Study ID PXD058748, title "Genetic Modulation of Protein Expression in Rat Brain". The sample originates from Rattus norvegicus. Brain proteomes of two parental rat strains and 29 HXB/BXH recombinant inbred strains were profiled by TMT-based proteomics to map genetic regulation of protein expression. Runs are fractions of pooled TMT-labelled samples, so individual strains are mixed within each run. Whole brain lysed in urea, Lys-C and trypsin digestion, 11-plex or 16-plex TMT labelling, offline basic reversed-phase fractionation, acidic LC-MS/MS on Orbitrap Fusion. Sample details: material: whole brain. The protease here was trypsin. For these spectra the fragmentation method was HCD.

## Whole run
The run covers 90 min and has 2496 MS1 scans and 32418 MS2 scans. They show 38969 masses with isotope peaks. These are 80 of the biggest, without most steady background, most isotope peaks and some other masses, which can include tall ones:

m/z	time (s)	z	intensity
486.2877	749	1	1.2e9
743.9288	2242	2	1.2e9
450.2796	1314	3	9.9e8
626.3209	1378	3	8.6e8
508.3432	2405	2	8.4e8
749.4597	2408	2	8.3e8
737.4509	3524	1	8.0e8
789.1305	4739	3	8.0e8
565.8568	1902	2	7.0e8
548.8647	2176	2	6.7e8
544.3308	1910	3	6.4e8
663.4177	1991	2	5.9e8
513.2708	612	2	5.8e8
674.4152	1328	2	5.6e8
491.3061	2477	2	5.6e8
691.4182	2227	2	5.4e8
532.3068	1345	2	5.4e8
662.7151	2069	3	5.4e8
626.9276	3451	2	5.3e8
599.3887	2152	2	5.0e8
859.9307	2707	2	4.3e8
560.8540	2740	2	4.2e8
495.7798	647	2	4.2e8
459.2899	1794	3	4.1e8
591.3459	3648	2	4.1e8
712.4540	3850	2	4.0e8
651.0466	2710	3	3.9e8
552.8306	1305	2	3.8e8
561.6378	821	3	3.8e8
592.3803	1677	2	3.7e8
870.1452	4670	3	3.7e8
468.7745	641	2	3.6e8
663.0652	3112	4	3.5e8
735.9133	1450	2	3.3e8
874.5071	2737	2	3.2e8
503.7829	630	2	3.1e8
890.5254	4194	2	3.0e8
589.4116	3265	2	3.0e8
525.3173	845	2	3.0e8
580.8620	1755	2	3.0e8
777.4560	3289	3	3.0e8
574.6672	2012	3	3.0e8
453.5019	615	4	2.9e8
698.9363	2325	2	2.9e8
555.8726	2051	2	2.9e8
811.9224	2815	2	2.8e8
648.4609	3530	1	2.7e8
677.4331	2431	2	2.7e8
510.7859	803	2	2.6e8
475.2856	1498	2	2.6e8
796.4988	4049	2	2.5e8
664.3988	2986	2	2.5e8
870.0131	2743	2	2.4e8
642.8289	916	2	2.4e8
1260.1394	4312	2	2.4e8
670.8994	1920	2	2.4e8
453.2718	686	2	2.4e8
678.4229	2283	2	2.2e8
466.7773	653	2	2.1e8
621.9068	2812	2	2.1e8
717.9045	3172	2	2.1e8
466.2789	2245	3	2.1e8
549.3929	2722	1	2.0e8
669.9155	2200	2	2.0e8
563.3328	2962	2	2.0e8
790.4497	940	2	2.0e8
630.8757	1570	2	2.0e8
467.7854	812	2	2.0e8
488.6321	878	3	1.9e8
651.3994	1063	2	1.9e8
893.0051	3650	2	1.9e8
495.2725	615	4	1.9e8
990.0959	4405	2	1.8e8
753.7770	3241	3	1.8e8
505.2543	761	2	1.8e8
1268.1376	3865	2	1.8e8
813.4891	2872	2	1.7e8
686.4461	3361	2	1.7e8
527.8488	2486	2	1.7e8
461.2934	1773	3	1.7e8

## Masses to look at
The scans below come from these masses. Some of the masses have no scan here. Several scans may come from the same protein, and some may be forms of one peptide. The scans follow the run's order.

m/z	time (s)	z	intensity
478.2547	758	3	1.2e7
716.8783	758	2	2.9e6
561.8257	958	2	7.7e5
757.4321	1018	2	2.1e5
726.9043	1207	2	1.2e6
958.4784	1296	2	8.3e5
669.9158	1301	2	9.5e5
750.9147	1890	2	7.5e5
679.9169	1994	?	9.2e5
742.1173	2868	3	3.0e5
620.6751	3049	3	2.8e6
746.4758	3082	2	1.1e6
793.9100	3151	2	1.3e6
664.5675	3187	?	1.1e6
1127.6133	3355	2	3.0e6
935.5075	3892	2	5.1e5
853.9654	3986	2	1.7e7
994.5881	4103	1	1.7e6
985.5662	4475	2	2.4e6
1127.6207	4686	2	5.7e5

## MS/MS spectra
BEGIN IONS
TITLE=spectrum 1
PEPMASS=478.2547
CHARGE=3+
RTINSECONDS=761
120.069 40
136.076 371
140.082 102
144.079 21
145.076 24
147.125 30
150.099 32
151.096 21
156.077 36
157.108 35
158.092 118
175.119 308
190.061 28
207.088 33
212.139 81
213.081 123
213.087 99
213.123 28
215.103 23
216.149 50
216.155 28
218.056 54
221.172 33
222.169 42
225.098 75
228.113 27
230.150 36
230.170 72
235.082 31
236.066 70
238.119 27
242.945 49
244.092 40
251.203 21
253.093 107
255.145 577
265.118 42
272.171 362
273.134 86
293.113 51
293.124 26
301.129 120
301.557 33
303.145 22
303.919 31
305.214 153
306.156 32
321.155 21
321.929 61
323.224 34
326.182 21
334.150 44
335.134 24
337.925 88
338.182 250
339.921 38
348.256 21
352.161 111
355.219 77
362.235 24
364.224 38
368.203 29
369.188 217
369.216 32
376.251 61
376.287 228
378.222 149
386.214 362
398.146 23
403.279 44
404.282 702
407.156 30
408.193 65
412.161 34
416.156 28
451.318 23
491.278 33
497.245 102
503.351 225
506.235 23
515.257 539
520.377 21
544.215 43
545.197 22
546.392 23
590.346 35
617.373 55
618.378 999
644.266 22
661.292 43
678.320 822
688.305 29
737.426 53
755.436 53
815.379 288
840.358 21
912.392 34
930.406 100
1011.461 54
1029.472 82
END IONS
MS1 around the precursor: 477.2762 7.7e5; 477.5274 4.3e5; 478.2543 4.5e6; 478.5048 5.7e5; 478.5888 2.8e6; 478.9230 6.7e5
Best hit: [TMTpro]-VVDHYENPR (very high)
Protein: Iron-sulfur cluster assembly enzyme ISCU (Iscu, F6T7V8)
Annotated peaks: 136.076: immonium Y; 157.108: y1-H2O+; 158.092: y1-NH3+; 175.119: y1+; 215.103: internal-VD; 225.098: internal-DH-CO; 244.092: internal-EN; 253.093: internal-DH; 255.145: y2-NH3+; 265.118: internal-YE-CO; 272.171: y2+; 273.134: internal-HY-CO; 293.113: internal-YE; 301.129: internal-HY; 305.214: tag ion; 352.161: internal-VDH; 368.203: y3-H2O+; 369.188: y3-NH3+; 369.216: b4-H2O++; 376.287: a1+; 378.222: b4++; 386.214: y3+; 404.282: b1+; 407.156: internal-YEN; 408.193: y6++; 416.156: internal-DHY; 497.245: y4-H2O+; 503.351: b2+; 506.235: y8-H2O++; 515.257: y4+; 544.215: internal-HYEN; 545.197: internal-DHYE; 618.378: b3+; 661.292: y5-NH3+; 678.320: y5+; 737.426: b4-H2O+; 755.436: b4+; 815.379: y6+; 912.392: y7-H2O+; 930.406: y7+; 1011.461: y8-H2O+; 1029.472: y8+

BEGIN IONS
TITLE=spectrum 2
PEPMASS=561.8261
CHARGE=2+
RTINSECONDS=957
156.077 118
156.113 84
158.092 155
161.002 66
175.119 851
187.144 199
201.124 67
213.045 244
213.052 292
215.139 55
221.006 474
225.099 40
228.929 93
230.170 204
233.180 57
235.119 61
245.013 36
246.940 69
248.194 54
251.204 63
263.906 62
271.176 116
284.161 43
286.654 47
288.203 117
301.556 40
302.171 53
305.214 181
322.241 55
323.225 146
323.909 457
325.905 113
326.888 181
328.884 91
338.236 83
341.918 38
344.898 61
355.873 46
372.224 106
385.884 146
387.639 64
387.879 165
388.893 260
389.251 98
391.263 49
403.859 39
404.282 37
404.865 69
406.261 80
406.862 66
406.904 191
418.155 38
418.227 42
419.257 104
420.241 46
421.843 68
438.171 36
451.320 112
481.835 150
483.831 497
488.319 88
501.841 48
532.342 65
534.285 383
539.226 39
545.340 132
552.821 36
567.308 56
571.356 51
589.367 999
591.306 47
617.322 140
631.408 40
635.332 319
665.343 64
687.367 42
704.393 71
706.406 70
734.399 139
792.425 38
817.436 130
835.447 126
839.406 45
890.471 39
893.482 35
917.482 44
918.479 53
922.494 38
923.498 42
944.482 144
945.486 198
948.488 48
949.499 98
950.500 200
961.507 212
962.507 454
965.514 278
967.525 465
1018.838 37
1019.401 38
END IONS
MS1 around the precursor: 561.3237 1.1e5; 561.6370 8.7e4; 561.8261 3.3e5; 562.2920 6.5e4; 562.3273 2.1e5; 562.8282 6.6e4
Best hit: [TMTpro]-NDTVTIR (very high)
Protein: Small ribosomal subunit protein eS24 (Rps24, P62850)
Annotated peaks: 158.092: y1-NH3+; 175.119: y1+; 271.176: y2-NH3+; 284.161: internal-TVT-H2O; 288.203: y2+; 302.171: internal-TVT; 305.214: tag ion; 372.224: y3-NH3+; 389.251: y3+; 391.263: a1+; 419.257: b1+; 488.319: y4+; 534.285: b2+; 552.821: precursor-H2O++; 571.356: y5-H2O+; 589.367: y5+; 617.322: b3-H2O+; 635.332: b3+; 687.367: y6-NH3+; 704.393: y6+; 706.406: a4+; 734.399: b4+; 817.436: b5-H2O+; 835.447: b5+

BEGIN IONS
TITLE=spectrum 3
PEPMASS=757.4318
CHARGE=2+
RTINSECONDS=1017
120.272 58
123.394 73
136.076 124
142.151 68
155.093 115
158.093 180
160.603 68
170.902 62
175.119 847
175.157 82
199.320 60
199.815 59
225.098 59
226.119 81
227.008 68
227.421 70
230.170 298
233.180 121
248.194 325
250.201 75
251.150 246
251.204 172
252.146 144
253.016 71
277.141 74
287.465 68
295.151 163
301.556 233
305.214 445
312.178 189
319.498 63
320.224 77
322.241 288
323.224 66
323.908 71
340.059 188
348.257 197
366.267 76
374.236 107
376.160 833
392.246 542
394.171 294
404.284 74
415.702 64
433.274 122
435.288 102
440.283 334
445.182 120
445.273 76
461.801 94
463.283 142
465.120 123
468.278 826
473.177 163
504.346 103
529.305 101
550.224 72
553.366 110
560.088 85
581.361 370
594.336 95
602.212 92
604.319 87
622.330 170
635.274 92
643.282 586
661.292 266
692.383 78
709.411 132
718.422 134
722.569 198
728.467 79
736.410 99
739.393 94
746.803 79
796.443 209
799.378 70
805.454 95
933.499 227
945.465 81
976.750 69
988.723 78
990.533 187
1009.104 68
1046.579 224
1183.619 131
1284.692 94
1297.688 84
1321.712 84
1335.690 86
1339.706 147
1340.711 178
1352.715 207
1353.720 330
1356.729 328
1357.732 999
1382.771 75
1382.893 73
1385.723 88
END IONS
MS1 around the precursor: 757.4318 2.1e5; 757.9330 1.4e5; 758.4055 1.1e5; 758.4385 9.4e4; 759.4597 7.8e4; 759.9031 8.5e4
Best hit: [TMTpro]-YIHSANVLHR (very high)
Protein: Mitogen-activated protein kinase 1 (Mapk1, P63086) (or a close relative)
Annotated peaks: 136.076: immonium Y; 158.093: y1-NH3+; 175.119: y1+; 295.151: y2-NH3+; 305.214: tag ion; 312.178: y2+; 440.283: a1+; 468.278: b1+; 553.366: a2+; 581.361: b2+; 692.383: y6-NH3+; 709.411: y6+; 718.422: b3+; 796.443: y7+; 805.454: b4+; 933.499: y8+; 990.533: b6+; 1046.579: y9+

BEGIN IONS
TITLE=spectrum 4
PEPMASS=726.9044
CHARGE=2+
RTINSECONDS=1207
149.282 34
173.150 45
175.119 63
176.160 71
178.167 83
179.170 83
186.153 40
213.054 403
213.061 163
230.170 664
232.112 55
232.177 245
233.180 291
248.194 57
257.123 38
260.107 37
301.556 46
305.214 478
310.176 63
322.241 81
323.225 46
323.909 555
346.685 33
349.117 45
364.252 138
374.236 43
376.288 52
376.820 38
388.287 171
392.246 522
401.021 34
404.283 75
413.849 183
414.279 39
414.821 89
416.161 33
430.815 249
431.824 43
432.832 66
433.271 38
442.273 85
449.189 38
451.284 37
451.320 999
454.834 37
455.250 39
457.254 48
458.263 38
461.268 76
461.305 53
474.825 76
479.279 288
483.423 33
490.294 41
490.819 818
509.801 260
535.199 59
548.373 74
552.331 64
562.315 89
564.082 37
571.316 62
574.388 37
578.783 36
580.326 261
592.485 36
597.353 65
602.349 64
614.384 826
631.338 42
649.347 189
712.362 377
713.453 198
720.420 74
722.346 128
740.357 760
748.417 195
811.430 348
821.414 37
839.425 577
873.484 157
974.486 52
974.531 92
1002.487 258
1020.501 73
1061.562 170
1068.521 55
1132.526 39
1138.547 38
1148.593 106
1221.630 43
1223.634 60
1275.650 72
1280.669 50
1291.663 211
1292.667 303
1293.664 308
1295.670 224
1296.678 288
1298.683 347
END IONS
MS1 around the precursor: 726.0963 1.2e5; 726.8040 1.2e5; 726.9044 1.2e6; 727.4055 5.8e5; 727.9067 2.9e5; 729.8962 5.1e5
Best hit: [TMTpro]-SSTC[Carbamidomethyl]VYK[TMTpro] (very high)
Protein: E3 ubiquitin-protein ligase RNF123 (Rnf123, D3ZXK7)
Annotated peaks: 305.214: tag ion; 349.117: internal-STC[Carbamidomethyl]; 364.252: a1+; 392.246: b1+; 451.284: a2+; 451.320: y1+; 461.268: b2-H2O+; 479.279: b2+; 552.331: a3+; 562.315: b3-H2O+; 580.326: b3+; 597.353: y2-NH3+; 614.384: y2+; 712.362: a4+; 713.453: y3+; 722.346: b4-H2O+; 740.357: b4+; 811.430: a5+; 821.414: b5-H2O+; 839.425: b5+; 873.484: y4+; 974.531: y5+; 1002.487: b6+; 1061.562: y6+

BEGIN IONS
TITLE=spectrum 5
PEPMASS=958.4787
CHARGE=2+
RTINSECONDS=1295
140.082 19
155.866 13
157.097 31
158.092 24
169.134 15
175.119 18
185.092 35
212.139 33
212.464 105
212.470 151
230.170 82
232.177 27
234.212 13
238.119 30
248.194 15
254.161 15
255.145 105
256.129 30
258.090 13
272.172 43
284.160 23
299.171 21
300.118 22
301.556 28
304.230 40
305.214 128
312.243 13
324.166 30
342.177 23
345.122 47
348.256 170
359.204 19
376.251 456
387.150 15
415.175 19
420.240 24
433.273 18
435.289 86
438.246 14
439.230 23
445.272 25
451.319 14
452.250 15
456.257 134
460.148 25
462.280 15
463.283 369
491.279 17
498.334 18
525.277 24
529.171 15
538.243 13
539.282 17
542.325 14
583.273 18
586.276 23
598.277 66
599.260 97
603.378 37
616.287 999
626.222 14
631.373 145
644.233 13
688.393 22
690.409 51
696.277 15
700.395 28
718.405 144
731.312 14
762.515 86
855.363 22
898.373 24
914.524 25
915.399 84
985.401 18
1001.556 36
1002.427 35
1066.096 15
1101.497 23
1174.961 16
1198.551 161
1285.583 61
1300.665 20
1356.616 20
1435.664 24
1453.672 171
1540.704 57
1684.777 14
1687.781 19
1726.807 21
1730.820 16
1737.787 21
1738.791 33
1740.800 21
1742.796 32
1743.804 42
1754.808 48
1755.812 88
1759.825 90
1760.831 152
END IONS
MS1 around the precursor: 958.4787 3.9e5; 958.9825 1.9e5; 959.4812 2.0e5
Best hit: [TMTpro]-ASPASPVSPSDC[Carbamidomethyl]PSPR (very high)
Protein: SAM and SH3 domain containing 1 (Sash1, A0A8I6GLI1)
Annotated peaks: 157.097: internal-SP-CO; 158.092: y1-NH3+; 175.119: y1+; 185.092: internal-SP; 238.119: internal-SPA-H2O; 254.161: y2-H2O+; 255.145: y2-NH3+; 256.129: internal-SPA; 258.090: internal-C[Carbamidomethyl]P; 272.172: y2+; 284.160: internal-SPV; 300.118: internal-PSD; 305.214: tag ion; 342.177: y3-NH3+; 345.122: internal-C[Carbamidomethyl]PS; 348.256: a1+; 359.204: y3+; 376.251: b1+; 387.150: internal-SPSD; 435.289: a2+; 438.246: y4-H2O+; 439.230: y4-NH3+; 445.272: b2-H2O+; 452.250: internal-PASPV; 456.257: y4+; 460.148: internal-PSDC[Carbamidomethyl]; 463.283: b2+; 539.282: internal-PASPVS; 542.325: b3-H2O+; 583.273: internal-PVSPSD; 598.277: y5-H2O+; 599.260: y5-NH3+; 603.378: a4+; 616.287: y5+; 631.373: b4+; 644.233: internal-PSDC[Carbamidomethyl]PS; 690.409: a5+; 700.395: b5-H2O+; 718.405: b5+; 731.312: y6+; 898.373: y8-NH3+; 914.524: b7+; 915.399: y8+; 985.401: y9-NH3+; 1001.556: b8+; 1002.427: y9+; 1101.497: y10+; 1198.551: y11+; 1285.583: y12+; 1300.665: b11+; 1356.616: y13+; 1435.664: y14-H2O+; 1453.672: y14+; 1540.704: y15+

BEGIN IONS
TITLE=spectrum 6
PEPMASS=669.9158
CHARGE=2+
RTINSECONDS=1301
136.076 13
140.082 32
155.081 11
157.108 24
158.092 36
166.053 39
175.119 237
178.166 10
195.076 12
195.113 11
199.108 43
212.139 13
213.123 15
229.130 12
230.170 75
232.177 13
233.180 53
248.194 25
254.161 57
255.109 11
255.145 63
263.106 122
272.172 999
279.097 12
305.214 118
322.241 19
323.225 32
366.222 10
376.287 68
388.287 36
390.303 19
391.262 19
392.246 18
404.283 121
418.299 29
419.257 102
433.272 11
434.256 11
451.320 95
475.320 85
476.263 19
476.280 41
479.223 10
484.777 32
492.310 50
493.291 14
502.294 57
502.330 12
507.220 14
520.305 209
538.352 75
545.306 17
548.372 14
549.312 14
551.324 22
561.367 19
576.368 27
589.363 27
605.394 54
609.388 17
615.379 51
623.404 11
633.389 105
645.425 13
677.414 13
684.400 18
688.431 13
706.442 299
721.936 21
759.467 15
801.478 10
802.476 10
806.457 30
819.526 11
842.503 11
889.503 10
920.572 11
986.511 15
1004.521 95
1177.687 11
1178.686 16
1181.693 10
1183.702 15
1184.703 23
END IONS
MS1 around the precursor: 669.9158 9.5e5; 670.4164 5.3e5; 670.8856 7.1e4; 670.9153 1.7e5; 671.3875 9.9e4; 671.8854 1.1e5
Best hit: [TMTpro]-NTIPASK[TMTpro] (high)
Protein: Coiled-coil domain containing 28A (Ccdc28a, A0A8I5ZQU5)
Annotated peaks: 305.214: tag ion; 391.262: a1+; 419.257: b1+; 451.320: y1+; 492.310: a2+; 502.294: b2-H2O+; 520.305: b2+; 538.352: y2+; 605.394: a3+; 609.388: y3+; 615.379: b3-H2O+; 633.389: b3+; 688.431: y4-H2O+; 706.442: y4+; 801.478: b5+; 802.476: b5+ isotope; 819.526: y5+; 920.572: y6+

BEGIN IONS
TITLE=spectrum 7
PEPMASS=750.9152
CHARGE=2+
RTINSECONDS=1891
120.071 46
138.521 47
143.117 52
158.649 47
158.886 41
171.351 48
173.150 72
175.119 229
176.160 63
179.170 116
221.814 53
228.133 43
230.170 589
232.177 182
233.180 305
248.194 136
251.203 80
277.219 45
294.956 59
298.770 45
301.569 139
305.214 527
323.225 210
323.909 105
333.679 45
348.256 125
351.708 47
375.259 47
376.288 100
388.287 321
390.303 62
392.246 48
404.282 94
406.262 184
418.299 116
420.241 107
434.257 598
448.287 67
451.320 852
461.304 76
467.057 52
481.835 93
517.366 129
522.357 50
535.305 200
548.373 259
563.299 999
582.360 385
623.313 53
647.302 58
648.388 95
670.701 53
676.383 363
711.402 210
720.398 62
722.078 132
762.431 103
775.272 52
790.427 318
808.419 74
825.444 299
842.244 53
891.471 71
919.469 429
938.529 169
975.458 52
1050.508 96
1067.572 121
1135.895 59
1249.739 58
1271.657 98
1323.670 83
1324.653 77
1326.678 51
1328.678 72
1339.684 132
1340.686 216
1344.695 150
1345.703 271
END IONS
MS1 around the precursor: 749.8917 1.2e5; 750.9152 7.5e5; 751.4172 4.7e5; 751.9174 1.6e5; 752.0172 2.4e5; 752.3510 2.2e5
Best hit: [TMTpro]-EEINEMK[TMTpro] (very high)
Protein: Adenylate cyclase type 8 (Adcy8, P40146)
Annotated peaks: 228.133: internal-IN; 305.214: tag ion; 406.262: a1+; 434.257: b1+; 451.320: y1+; 535.305: a2+; 563.299: b2+; 582.360: y2+; 648.388: a3+; 676.383: b3+; 711.402: y3+; 762.431: a4+; 790.427: b4+; 808.419: y4-NH3+; 825.444: y4+; 891.471: a5+; 919.469: b5+; 938.529: y5+; 1050.508: b6+; 1067.572: y6+

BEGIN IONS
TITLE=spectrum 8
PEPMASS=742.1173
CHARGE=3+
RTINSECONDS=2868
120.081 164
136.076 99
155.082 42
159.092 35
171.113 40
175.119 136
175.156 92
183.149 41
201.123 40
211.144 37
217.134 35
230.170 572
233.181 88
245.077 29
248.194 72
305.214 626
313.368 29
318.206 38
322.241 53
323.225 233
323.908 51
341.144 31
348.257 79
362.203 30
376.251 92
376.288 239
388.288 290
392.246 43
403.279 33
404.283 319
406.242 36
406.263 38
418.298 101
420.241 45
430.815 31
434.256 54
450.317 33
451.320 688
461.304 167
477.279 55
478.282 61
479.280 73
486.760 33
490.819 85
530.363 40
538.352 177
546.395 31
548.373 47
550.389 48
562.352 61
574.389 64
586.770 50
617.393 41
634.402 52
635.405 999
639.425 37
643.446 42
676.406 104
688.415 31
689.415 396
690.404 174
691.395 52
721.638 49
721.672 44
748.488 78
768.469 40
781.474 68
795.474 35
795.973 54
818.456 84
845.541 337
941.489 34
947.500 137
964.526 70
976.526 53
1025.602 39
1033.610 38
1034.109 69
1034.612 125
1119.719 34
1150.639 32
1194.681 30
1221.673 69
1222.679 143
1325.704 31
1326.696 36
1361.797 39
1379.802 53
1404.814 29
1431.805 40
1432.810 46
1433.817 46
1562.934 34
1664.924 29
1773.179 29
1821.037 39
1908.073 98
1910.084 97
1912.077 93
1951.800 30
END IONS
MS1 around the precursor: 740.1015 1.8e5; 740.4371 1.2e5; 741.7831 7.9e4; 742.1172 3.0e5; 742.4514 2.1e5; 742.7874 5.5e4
Best hit: [TMTpro]-VGLDEEK[TMTpro]PLPSK[TMTpro] (very high)
Protein: Ankyrin 3 (Ank3, A0ABK0M8U1)
Annotated peaks: 171.113: internal-GL; 183.149: internal-PL-CO; 211.144: internal-PL; 245.077: internal-DE; 305.214: tag ion; 318.206: y3++; 376.288: a1+; 404.283: b1+; 451.320: y1+; 461.304: b2+; 530.363: internal-K[TMTpro]P; 538.352: y2+; 546.395: a3+; 562.352: internal-EK[TMTpro]; 574.389: b3+; 617.393: y3-H2O+; 635.405: y3+; 639.425: y6++; 643.446: internal-K[TMTpro]PL; 689.415: b4+; 690.404: b7++; 691.395: internal-EEK[TMTpro]; 748.488: y4+; 768.469: y8++; 795.474: b9++; 795.973: b9++ isotope; 818.456: b5+; 845.541: y5+; 947.500: b6+; 1361.797: b7-H2O+; 1379.802: b7+

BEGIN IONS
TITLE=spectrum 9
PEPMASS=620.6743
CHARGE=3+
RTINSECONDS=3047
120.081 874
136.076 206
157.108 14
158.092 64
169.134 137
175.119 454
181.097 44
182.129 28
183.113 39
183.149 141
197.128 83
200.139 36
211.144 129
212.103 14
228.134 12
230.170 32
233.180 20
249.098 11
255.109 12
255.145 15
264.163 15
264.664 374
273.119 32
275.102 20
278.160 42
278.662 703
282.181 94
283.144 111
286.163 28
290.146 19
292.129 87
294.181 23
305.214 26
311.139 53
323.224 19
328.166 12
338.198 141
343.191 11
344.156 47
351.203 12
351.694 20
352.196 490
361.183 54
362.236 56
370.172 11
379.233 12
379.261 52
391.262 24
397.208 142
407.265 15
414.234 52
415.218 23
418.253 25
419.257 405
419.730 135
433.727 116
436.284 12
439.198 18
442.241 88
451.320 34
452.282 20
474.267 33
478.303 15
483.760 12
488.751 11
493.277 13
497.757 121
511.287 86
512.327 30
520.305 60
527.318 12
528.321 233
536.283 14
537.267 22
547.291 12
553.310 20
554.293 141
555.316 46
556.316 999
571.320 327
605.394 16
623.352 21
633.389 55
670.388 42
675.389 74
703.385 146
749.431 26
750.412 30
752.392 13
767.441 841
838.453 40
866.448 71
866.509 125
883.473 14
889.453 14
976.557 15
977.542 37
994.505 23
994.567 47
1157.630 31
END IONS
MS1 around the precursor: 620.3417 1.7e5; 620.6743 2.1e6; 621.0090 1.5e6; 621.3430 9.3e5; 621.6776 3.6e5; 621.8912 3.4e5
Best hit: [TMTpro]-GGHFYQVPVPLADR (very high)
Protein: Small ribosomal subunit protein uS7m (Mrps7, Q5I0K8)
Annotated peaks: 120.081: immonium F; 136.076: immonium Y; 157.108: y1-H2O+; 158.092: y1-NH3+; 169.134: internal-VP-CO; 175.119: y1+; 181.097: y3++; 183.149: internal-PL-CO; 197.128: internal-VP; 200.139: internal-QV-CO; 211.144: internal-PL; 228.134: internal-QV; 273.119: y2-NH3+; 278.662: b3++; 282.181: internal-PLA; 283.144: internal-FY-CO; 286.163: y5++; 290.146: y2+; 292.129: internal-YQ; 294.181: internal-PVP; 305.214: tag ion; 311.139: internal-FY; 343.191: b4-H2O++; 344.156: y3-NH3+; 352.196: b4++; 361.183: y3+; 362.236: b1+; 391.262: a2+; 397.208: internal-PLAD; 407.265: internal-PVPL; 419.257: b2+; 433.727: b5++; 439.198: internal-FYQ; 474.267: y4+; 478.303: internal-PVPLA; 488.751: b6-H2O++; 497.757: b6++; 528.321: a3+; 547.291: b7++; 553.310: y5-H2O+; 554.293: y5-NH3+; 556.316: b3+; 571.320: y5+; 670.388: y6+; 675.389: a4+; 703.385: b4+; 749.431: y7-H2O+; 750.412: b11++; 767.441: y7+; 838.453: a5+; 866.448: b5+; 866.509: y8+; 976.557: y9-H2O+; 977.542: y9-NH3+; 994.505: b6+; 994.567: y9+; 1157.630: y10+

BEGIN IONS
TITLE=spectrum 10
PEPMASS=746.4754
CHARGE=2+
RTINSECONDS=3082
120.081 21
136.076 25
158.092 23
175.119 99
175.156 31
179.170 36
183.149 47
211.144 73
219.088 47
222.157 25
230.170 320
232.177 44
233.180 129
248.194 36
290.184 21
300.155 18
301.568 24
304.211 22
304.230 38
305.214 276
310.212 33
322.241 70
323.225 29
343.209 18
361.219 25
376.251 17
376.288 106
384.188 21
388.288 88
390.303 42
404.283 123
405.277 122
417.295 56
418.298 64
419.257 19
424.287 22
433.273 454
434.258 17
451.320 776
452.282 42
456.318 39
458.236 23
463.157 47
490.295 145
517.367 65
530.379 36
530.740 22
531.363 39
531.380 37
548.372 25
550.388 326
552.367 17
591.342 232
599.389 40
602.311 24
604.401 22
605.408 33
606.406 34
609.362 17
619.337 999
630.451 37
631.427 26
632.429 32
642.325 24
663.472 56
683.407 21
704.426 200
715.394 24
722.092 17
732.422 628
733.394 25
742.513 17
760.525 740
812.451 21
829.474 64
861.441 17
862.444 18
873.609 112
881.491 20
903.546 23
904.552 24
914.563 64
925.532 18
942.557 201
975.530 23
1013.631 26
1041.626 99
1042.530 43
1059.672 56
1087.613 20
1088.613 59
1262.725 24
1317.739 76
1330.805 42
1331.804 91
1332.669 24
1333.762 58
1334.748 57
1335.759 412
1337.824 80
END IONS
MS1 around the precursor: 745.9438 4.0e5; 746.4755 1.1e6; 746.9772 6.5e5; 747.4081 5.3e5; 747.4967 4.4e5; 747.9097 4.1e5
Best hit: [TMTpro]-QGELPLVK[TMTpro] (very high)
Protein: Cleavage and polyadenylation specific factor 1 (Cpsf1, A0A0G2JYV2)
Annotated peaks: 183.149: internal-LP-CO; 211.144: internal-LP; 300.155: internal-GEL; 305.214: tag ion; 310.212: internal-PLV; 405.277: a1+; 433.273: b1+; 451.320: y1+; 490.295: b2+; 550.388: y2+; 591.342: a3+; 602.311: b3-NH3+; 619.337: b3+; 663.472: y3+; 704.426: a4+; 715.394: b4-NH3+; 732.422: b4+; 742.513: y4-H2O+; 760.525: y4+; 812.451: b5-NH3+; 829.474: b5+; 873.609: y5+; 914.563: a6+; 925.532: b6-NH3+; 942.557: b6+; 1013.631: a7+; 1041.626: b7+; 1059.672: y7+

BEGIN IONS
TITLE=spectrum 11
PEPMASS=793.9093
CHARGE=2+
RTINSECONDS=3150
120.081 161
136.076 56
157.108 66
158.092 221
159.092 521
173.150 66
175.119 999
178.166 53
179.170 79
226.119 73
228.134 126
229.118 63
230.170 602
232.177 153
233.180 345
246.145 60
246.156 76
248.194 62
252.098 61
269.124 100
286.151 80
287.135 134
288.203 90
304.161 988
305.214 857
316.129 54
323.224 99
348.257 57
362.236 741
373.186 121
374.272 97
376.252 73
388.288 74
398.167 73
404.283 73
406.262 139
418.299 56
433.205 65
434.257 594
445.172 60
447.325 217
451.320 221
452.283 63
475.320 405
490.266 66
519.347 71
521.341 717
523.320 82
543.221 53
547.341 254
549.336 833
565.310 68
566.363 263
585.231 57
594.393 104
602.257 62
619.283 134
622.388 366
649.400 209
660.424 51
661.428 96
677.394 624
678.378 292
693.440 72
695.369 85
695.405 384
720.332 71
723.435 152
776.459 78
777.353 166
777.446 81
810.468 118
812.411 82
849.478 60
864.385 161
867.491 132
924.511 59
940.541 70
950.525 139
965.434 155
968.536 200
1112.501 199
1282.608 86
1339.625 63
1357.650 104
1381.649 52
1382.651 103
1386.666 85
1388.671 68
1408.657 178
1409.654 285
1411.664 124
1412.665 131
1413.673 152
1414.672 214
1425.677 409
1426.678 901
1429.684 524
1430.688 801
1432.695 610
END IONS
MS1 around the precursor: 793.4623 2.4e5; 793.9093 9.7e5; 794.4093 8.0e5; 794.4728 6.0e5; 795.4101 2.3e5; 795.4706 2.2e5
Best hit: [TMTpro]-GIFTSGTWEER (very high)
Protein: Rab3 GTPase-activating protein catalytic subunit (Rab3gap1, F1LP59)
Annotated peaks: 120.081: immonium F; 157.108: y1-H2O+; 158.092: y1-NH3+; 159.092: immonium W; 175.119: y1+; 286.151: y2-H2O+; 287.135: y2-NH3+; 304.161: y2+; 305.214: tag ion; 362.236: b1+; 433.205: y3+; 445.172: internal-WEE; 447.325: a2+; 475.320: b2+; 594.393: a3+; 602.257: y4-NH3+; 619.283: y4+; 622.388: b3+; 720.332: y5+; 723.435: b4+; 777.353: y6+; 810.468: b5+; 849.478: b6-H2O+; 864.385: y7+; 867.491: b6+; 940.541: a7+; 950.525: b7-H2O+; 965.434: y8+; 968.536: b7+; 1112.501: y9+

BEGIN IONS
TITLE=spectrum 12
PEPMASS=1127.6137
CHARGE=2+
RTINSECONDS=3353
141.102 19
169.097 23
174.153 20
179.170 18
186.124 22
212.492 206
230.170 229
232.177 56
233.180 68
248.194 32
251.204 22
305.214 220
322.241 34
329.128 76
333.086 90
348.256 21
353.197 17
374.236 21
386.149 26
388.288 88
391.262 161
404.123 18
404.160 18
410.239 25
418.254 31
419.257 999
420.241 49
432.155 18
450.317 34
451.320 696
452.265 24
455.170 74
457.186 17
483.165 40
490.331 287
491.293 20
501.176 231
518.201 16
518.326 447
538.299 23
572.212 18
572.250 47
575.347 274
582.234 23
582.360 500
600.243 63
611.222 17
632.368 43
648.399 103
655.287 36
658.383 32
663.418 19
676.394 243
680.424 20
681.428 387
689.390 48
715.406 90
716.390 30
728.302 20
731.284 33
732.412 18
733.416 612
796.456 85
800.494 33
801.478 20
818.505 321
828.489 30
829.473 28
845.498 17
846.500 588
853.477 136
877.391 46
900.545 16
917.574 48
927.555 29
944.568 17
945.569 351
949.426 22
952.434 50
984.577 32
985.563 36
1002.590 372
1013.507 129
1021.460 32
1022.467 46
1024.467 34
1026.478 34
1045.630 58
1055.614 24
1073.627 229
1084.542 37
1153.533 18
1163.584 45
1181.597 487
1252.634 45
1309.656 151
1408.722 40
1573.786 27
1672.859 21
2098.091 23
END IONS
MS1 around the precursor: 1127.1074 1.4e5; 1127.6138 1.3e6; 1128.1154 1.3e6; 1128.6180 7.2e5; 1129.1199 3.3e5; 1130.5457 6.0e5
Best hit: [TMTpro]-NVGTGLVGAPAC[Carbamidomethyl]GDVMK[TMTpro] (very high)
Protein: Iron-sulfur cluster assembly enzyme ISCU (Iscu, F6T7V8)
Annotated peaks: 141.102: internal-AP-CO; 169.097: internal-AP; 305.214: tag ion; 329.128: internal-PAC[Carbamidomethyl]; 333.086: internal-C[Carbamidomethyl]GD; 386.149: internal-PAC[Carbamidomethyl]G; 391.262: a1+; 404.123: internal-AC[Carbamidomethyl]GD; 419.257: b1+; 432.155: internal-C[Carbamidomethyl]GDV; 451.320: y1+; 490.331: a2+; 501.176: internal-PAC[Carbamidomethyl]GD; 518.326: b2+; 575.347: b3+; 582.360: y2+; 600.243: internal-PAC[Carbamidomethyl]GDV; 648.399: a4+; 658.383: b4-H2O+; 663.418: y3-H2O+; 676.394: b4+; 681.428: y3+; 715.406: b5-H2O+; 716.390: b5-NH3+; 733.416: b5+; 796.456: y4+; 818.505: a6+; 828.489: b6-H2O+; 829.473: b6-NH3+; 846.500: b6+; 853.477: y5+; 917.574: a7+; 927.555: b7-H2O+; 945.569: b7+; 984.577: b8-H2O+; 985.563: b8-NH3+; 1002.590: b8+; 1013.507: y6+; 1045.630: a9+; 1055.614: b9-H2O+; 1073.627: b9+; 1084.542: y7+; 1163.584: y8-H2O+; 1181.597: y8+; 1252.634: y9+; 1309.656: y10+; 1408.722: y11+; 1573.786: b14+; 1672.859: b15+

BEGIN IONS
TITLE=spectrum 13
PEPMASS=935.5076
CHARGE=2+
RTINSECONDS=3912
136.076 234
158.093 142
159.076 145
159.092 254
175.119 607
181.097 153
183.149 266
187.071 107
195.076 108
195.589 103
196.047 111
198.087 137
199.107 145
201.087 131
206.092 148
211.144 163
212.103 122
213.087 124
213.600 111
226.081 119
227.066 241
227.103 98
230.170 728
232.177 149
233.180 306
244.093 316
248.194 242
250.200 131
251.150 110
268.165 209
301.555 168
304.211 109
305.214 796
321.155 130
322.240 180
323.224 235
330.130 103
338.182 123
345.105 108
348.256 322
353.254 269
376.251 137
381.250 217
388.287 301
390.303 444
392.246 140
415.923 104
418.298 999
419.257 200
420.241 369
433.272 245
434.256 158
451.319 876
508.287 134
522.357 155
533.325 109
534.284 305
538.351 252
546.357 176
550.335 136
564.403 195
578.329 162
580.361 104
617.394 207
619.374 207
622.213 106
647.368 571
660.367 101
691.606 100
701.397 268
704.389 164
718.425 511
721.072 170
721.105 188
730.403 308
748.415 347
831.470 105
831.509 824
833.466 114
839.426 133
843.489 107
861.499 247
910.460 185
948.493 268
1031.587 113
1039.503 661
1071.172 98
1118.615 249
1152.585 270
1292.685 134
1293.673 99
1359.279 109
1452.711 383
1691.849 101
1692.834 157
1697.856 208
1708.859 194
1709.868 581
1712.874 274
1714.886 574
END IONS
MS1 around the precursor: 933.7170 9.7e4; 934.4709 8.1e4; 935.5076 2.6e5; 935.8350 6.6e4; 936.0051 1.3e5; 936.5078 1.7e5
Best hit: [TMTpro]-LC[Carbamidomethyl]SSSAEIPIGIYR (very high)
Protein: Potassium channel subfamily T member 1 (Kcnt1, Q9Z258)
Annotated peaks: 136.076: immonium Y; 158.093: y1-NH3+; 175.119: y1+; 268.165: internal-PIG; 305.214: tag ion; 321.155: y2-NH3+; 338.182: y2+; 381.250: internal-IPIG; 390.303: a1+; 418.298: b1+; 508.287: y4+; 550.335: a2+; 578.329: b2+; 701.397: y6-NH3+; 718.425: y6+; 831.509: y7+; 839.426: b5+; 910.460: b6+; 1031.587: y9+; 1039.503: b7+; 1118.615: y10+; 1152.585: b8+; 1292.685: y12+; 1452.711: y13+

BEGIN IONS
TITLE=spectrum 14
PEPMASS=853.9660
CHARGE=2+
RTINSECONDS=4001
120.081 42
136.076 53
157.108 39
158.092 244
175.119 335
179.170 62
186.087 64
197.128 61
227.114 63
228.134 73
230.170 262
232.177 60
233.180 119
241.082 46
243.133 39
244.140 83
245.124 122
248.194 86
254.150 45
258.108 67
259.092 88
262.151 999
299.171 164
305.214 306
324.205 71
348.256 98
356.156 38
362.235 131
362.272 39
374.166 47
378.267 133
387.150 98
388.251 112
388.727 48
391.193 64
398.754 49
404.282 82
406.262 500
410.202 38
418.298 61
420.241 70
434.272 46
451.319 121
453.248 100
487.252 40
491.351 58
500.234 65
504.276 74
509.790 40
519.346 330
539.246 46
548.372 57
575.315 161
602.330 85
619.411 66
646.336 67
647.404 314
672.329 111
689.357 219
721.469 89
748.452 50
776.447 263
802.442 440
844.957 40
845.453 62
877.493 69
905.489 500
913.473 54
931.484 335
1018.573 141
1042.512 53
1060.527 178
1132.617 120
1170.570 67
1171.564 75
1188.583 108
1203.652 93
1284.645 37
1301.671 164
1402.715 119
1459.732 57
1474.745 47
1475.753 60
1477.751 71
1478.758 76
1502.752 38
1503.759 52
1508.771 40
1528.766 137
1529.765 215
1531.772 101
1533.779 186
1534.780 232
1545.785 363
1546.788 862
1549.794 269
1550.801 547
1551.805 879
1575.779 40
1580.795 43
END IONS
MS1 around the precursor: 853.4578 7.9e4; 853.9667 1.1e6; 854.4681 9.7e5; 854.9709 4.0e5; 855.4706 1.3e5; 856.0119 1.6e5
Best hit: [TMTpro]-TLQEEINALESR (very high)
Protein: Prefoldin subunit 4 (Pfdn4, M0R5N4)
Annotated peaks: 157.108: y1-H2O+; 158.092: y1-NH3+; 175.119: y1+; 186.087: internal-NA; 228.134: internal-IN; 241.082: internal-EE-H2O; 243.133: internal-EI; 244.140: y2-H2O+; 245.124: y2-NH3+; 258.108: internal-QE; 259.092: internal-EE; 262.151: y2+; 299.171: internal-INA; 305.214: tag ion; 374.166: y3-NH3+; 378.267: a1+; 387.150: internal-QEE; 391.193: y3+; 406.262: b1+; 487.252: y4-NH3+; 491.351: a2+; 500.234: internal-LQEE; 504.276: y4+; 519.346: b2+; 575.315: y5+; 619.411: a3+; 647.404: b3+; 672.329: y6-NH3+; 689.357: y6+; 748.452: a4+; 776.447: b4+; 802.442: y7+; 844.957: precursor-H2O++; 845.453: precursor-NH3++; 877.493: a5+; 905.489: b5+; 913.473: y8-H2O+; 931.484: y8+; 1018.573: b6+; 1042.512: y9-H2O+; 1060.527: y9+; 1132.617: b7+; 1170.570: y10-H2O+; 1171.564: y10-NH3+; 1188.583: y10+; 1203.652: b8+; 1284.645: y11-NH3+; 1301.671: y11+

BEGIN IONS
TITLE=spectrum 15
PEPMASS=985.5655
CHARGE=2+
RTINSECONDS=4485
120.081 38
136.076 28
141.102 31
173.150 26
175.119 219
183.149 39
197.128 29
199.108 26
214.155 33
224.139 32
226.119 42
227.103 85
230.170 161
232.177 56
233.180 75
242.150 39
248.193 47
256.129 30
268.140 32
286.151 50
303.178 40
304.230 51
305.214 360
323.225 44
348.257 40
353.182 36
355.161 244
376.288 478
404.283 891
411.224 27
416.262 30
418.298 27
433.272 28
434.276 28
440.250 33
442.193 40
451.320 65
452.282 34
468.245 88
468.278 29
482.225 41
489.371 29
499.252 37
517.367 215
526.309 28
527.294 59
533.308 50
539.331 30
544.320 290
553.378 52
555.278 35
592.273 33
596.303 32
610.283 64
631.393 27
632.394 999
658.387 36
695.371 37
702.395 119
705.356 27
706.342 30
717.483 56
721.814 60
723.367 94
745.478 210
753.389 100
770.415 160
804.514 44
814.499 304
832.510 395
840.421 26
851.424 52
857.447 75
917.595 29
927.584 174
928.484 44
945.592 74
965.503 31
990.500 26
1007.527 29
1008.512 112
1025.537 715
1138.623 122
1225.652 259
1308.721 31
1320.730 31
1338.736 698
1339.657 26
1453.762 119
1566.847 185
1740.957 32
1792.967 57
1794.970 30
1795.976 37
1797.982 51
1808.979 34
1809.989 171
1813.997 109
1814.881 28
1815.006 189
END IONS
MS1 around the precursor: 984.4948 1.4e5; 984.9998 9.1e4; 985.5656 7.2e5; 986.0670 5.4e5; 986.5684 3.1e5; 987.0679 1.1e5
Best hit: [TMTpro]-VLDISIPASPEQIQR (very high)
Protein: Laminin subunit beta-2 (Lamb2, P15800)
Annotated peaks: 175.119: y1+; 199.108: internal-PE-CO; 214.155: internal-QI-CO; 227.103: internal-PE; 242.150: internal-QI; 256.129: internal-PAS; 286.151: y2-NH3+; 303.178: y2+; 305.214: tag ion; 353.182: internal-PASP; 355.161: internal-PEQ; 376.288: a1+; 404.283: b1+; 416.262: y3+; 442.193: internal-SPEQ; 468.245: internal-PEQI; 482.225: internal-PASPE; 489.371: a2+; 499.252: internal-EQIQ; 517.367: b2+; 526.309: y4-H2O+; 527.294: y4-NH3+; 544.320: y4+; 596.303: internal-PEQIQ; 610.283: internal-PASPEQ; 632.394: b3+; 717.483: a4+; 745.478: b4+; 753.389: y6-NH3+; 770.415: y6+; 804.514: a5+; 814.499: b5-H2O+; 832.510: b5+; 840.421: y7-NH3+; 857.447: y7+; 917.595: a6+; 927.584: b6-H2O+; 928.484: y8+; 945.592: b6+; 1007.527: y9-H2O+; 1008.512: y9-NH3+; 1025.537: y9+; 1138.623: y10+; 1225.652: y11+; 1320.730: y12-H2O+; 1338.736: y12+; 1453.762: y13+; 1566.847: y14+

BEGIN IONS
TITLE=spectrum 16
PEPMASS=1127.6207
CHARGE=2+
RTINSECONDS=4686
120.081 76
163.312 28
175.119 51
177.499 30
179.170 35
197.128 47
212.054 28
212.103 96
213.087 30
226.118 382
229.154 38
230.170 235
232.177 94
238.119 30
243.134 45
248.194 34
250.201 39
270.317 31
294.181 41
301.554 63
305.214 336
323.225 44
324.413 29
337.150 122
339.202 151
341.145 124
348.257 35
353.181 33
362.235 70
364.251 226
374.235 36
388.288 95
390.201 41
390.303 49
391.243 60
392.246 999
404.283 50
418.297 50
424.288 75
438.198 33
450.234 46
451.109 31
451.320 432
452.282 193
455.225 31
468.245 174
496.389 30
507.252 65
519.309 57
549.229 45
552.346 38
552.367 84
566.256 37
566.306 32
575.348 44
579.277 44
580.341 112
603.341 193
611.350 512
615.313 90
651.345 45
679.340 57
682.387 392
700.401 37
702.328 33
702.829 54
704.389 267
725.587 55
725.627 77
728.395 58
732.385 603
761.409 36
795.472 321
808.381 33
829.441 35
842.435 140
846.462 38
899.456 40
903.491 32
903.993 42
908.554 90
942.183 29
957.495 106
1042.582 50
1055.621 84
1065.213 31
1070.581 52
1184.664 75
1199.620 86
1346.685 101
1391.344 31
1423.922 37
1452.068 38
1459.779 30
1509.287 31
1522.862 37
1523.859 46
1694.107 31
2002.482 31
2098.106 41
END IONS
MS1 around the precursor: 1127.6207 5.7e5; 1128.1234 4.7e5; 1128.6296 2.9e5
Best hit: [TMTpro]-SPNEPQLEFILAC[Carbamidomethyl]K[TMTpro] (very high)
Protein: Type II inositol 3,4-bisphosphate 4-phosphatase (Inpp4b, Q9QWG5)
Annotated peaks: 120.081: immonium F; 212.103: internal-PN; 226.118: internal-PQ; 243.134: internal-LE; 305.214: tag ion; 339.202: internal-PQL; 341.145: internal-PNE; 364.251: a1+; 390.201: internal-LEF; 392.246: b1+; 438.198: internal-PNEP; 451.320: y1+; 468.245: internal-EPQL; 566.256: internal-PNEPQ; 575.348: a3+; 603.341: b3+; 611.350: y2+; 615.313: internal-PQLEF; 679.340: internal-PNEPQL; 682.387: y3+; 704.389: a4+; 728.395: internal-PQLEFI; 732.385: b4+; 795.472: y4+; 829.441: b5+; 908.554: y5+; 957.495: b6+; 1042.582: a7+; 1055.621: y6+; 1070.581: b7+; 1184.664: y7+; 1199.620: b8+; 1346.685: b9+; 1459.779: b10+; 1522.862: y10+; 1523.859: y10+ isotope

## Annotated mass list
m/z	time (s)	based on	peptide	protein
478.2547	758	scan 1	[TMTpro]-VVDHYENPR	Iscu
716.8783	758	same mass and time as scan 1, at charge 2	[TMTpro]-VVDHYENPR	Iscu
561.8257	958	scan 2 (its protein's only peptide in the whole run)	[TMTpro]-NDTVTIR	Rps24 (rests on one peptide)
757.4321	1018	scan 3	[TMTpro]-YIHSANVLHR	Mapk1 (or a close relative)
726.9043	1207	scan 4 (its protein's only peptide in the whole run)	[TMTpro]-SSTC[Carbamidomethyl]VYK[TMTpro]	Rnf123 (rests on one peptide)
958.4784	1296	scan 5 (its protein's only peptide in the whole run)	[TMTpro]-ASPASPVSPSDC[Carbamidomethyl]PSPR	Sash1 (rests on one peptide)
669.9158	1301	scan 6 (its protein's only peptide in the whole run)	[TMTpro]-NTIPASK[TMTpro]	Ccdc28a (rests on one peptide)
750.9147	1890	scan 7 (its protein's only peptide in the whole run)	[TMTpro]-EEINEMK[TMTpro]	Adcy8 (rests on one peptide)
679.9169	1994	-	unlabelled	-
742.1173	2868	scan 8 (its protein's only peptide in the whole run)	[TMTpro]-VGLDEEK[TMTpro]PLPSK[TMTpro]	Ank3 (rests on one peptide)
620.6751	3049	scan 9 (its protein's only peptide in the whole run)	[TMTpro]-GGHFYQVPVPLADR	Mrps7 (rests on one peptide)
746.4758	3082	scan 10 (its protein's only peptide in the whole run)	[TMTpro]-QGELPLVK[TMTpro]	Cpsf1 (rests on one peptide)
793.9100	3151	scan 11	[TMTpro]-GIFTSGTWEER	Rab3gap1
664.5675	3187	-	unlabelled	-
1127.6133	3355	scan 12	[TMTpro]-NVGTGLVGAPAC[Carbamidomethyl]GDVMK[TMTpro]	Iscu
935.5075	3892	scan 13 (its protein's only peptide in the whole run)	[TMTpro]-LC[Carbamidomethyl]SSSAEIPIGIYR	Kcnt1 (rests on one peptide)
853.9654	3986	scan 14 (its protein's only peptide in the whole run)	[TMTpro]-TLQEEINALESR	Pfdn4 (rests on one peptide)
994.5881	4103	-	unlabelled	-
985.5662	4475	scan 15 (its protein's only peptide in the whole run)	[TMTpro]-VLDISIPASPEQIQR	Lamb2 (rests on one peptide)
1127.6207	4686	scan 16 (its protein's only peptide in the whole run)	[TMTpro]-SPNEPQLEFILAC[Carbamidomethyl]K[TMTpro]	Inpp4b (rests on one peptide)

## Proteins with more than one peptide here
- Scans 1 and 12: 2 peptides of Iron-sulfur cluster assembly enzyme ISCU (Iscu, F6T7V8). These scans cover residues 39-47 and 58-74 of its 167 residues.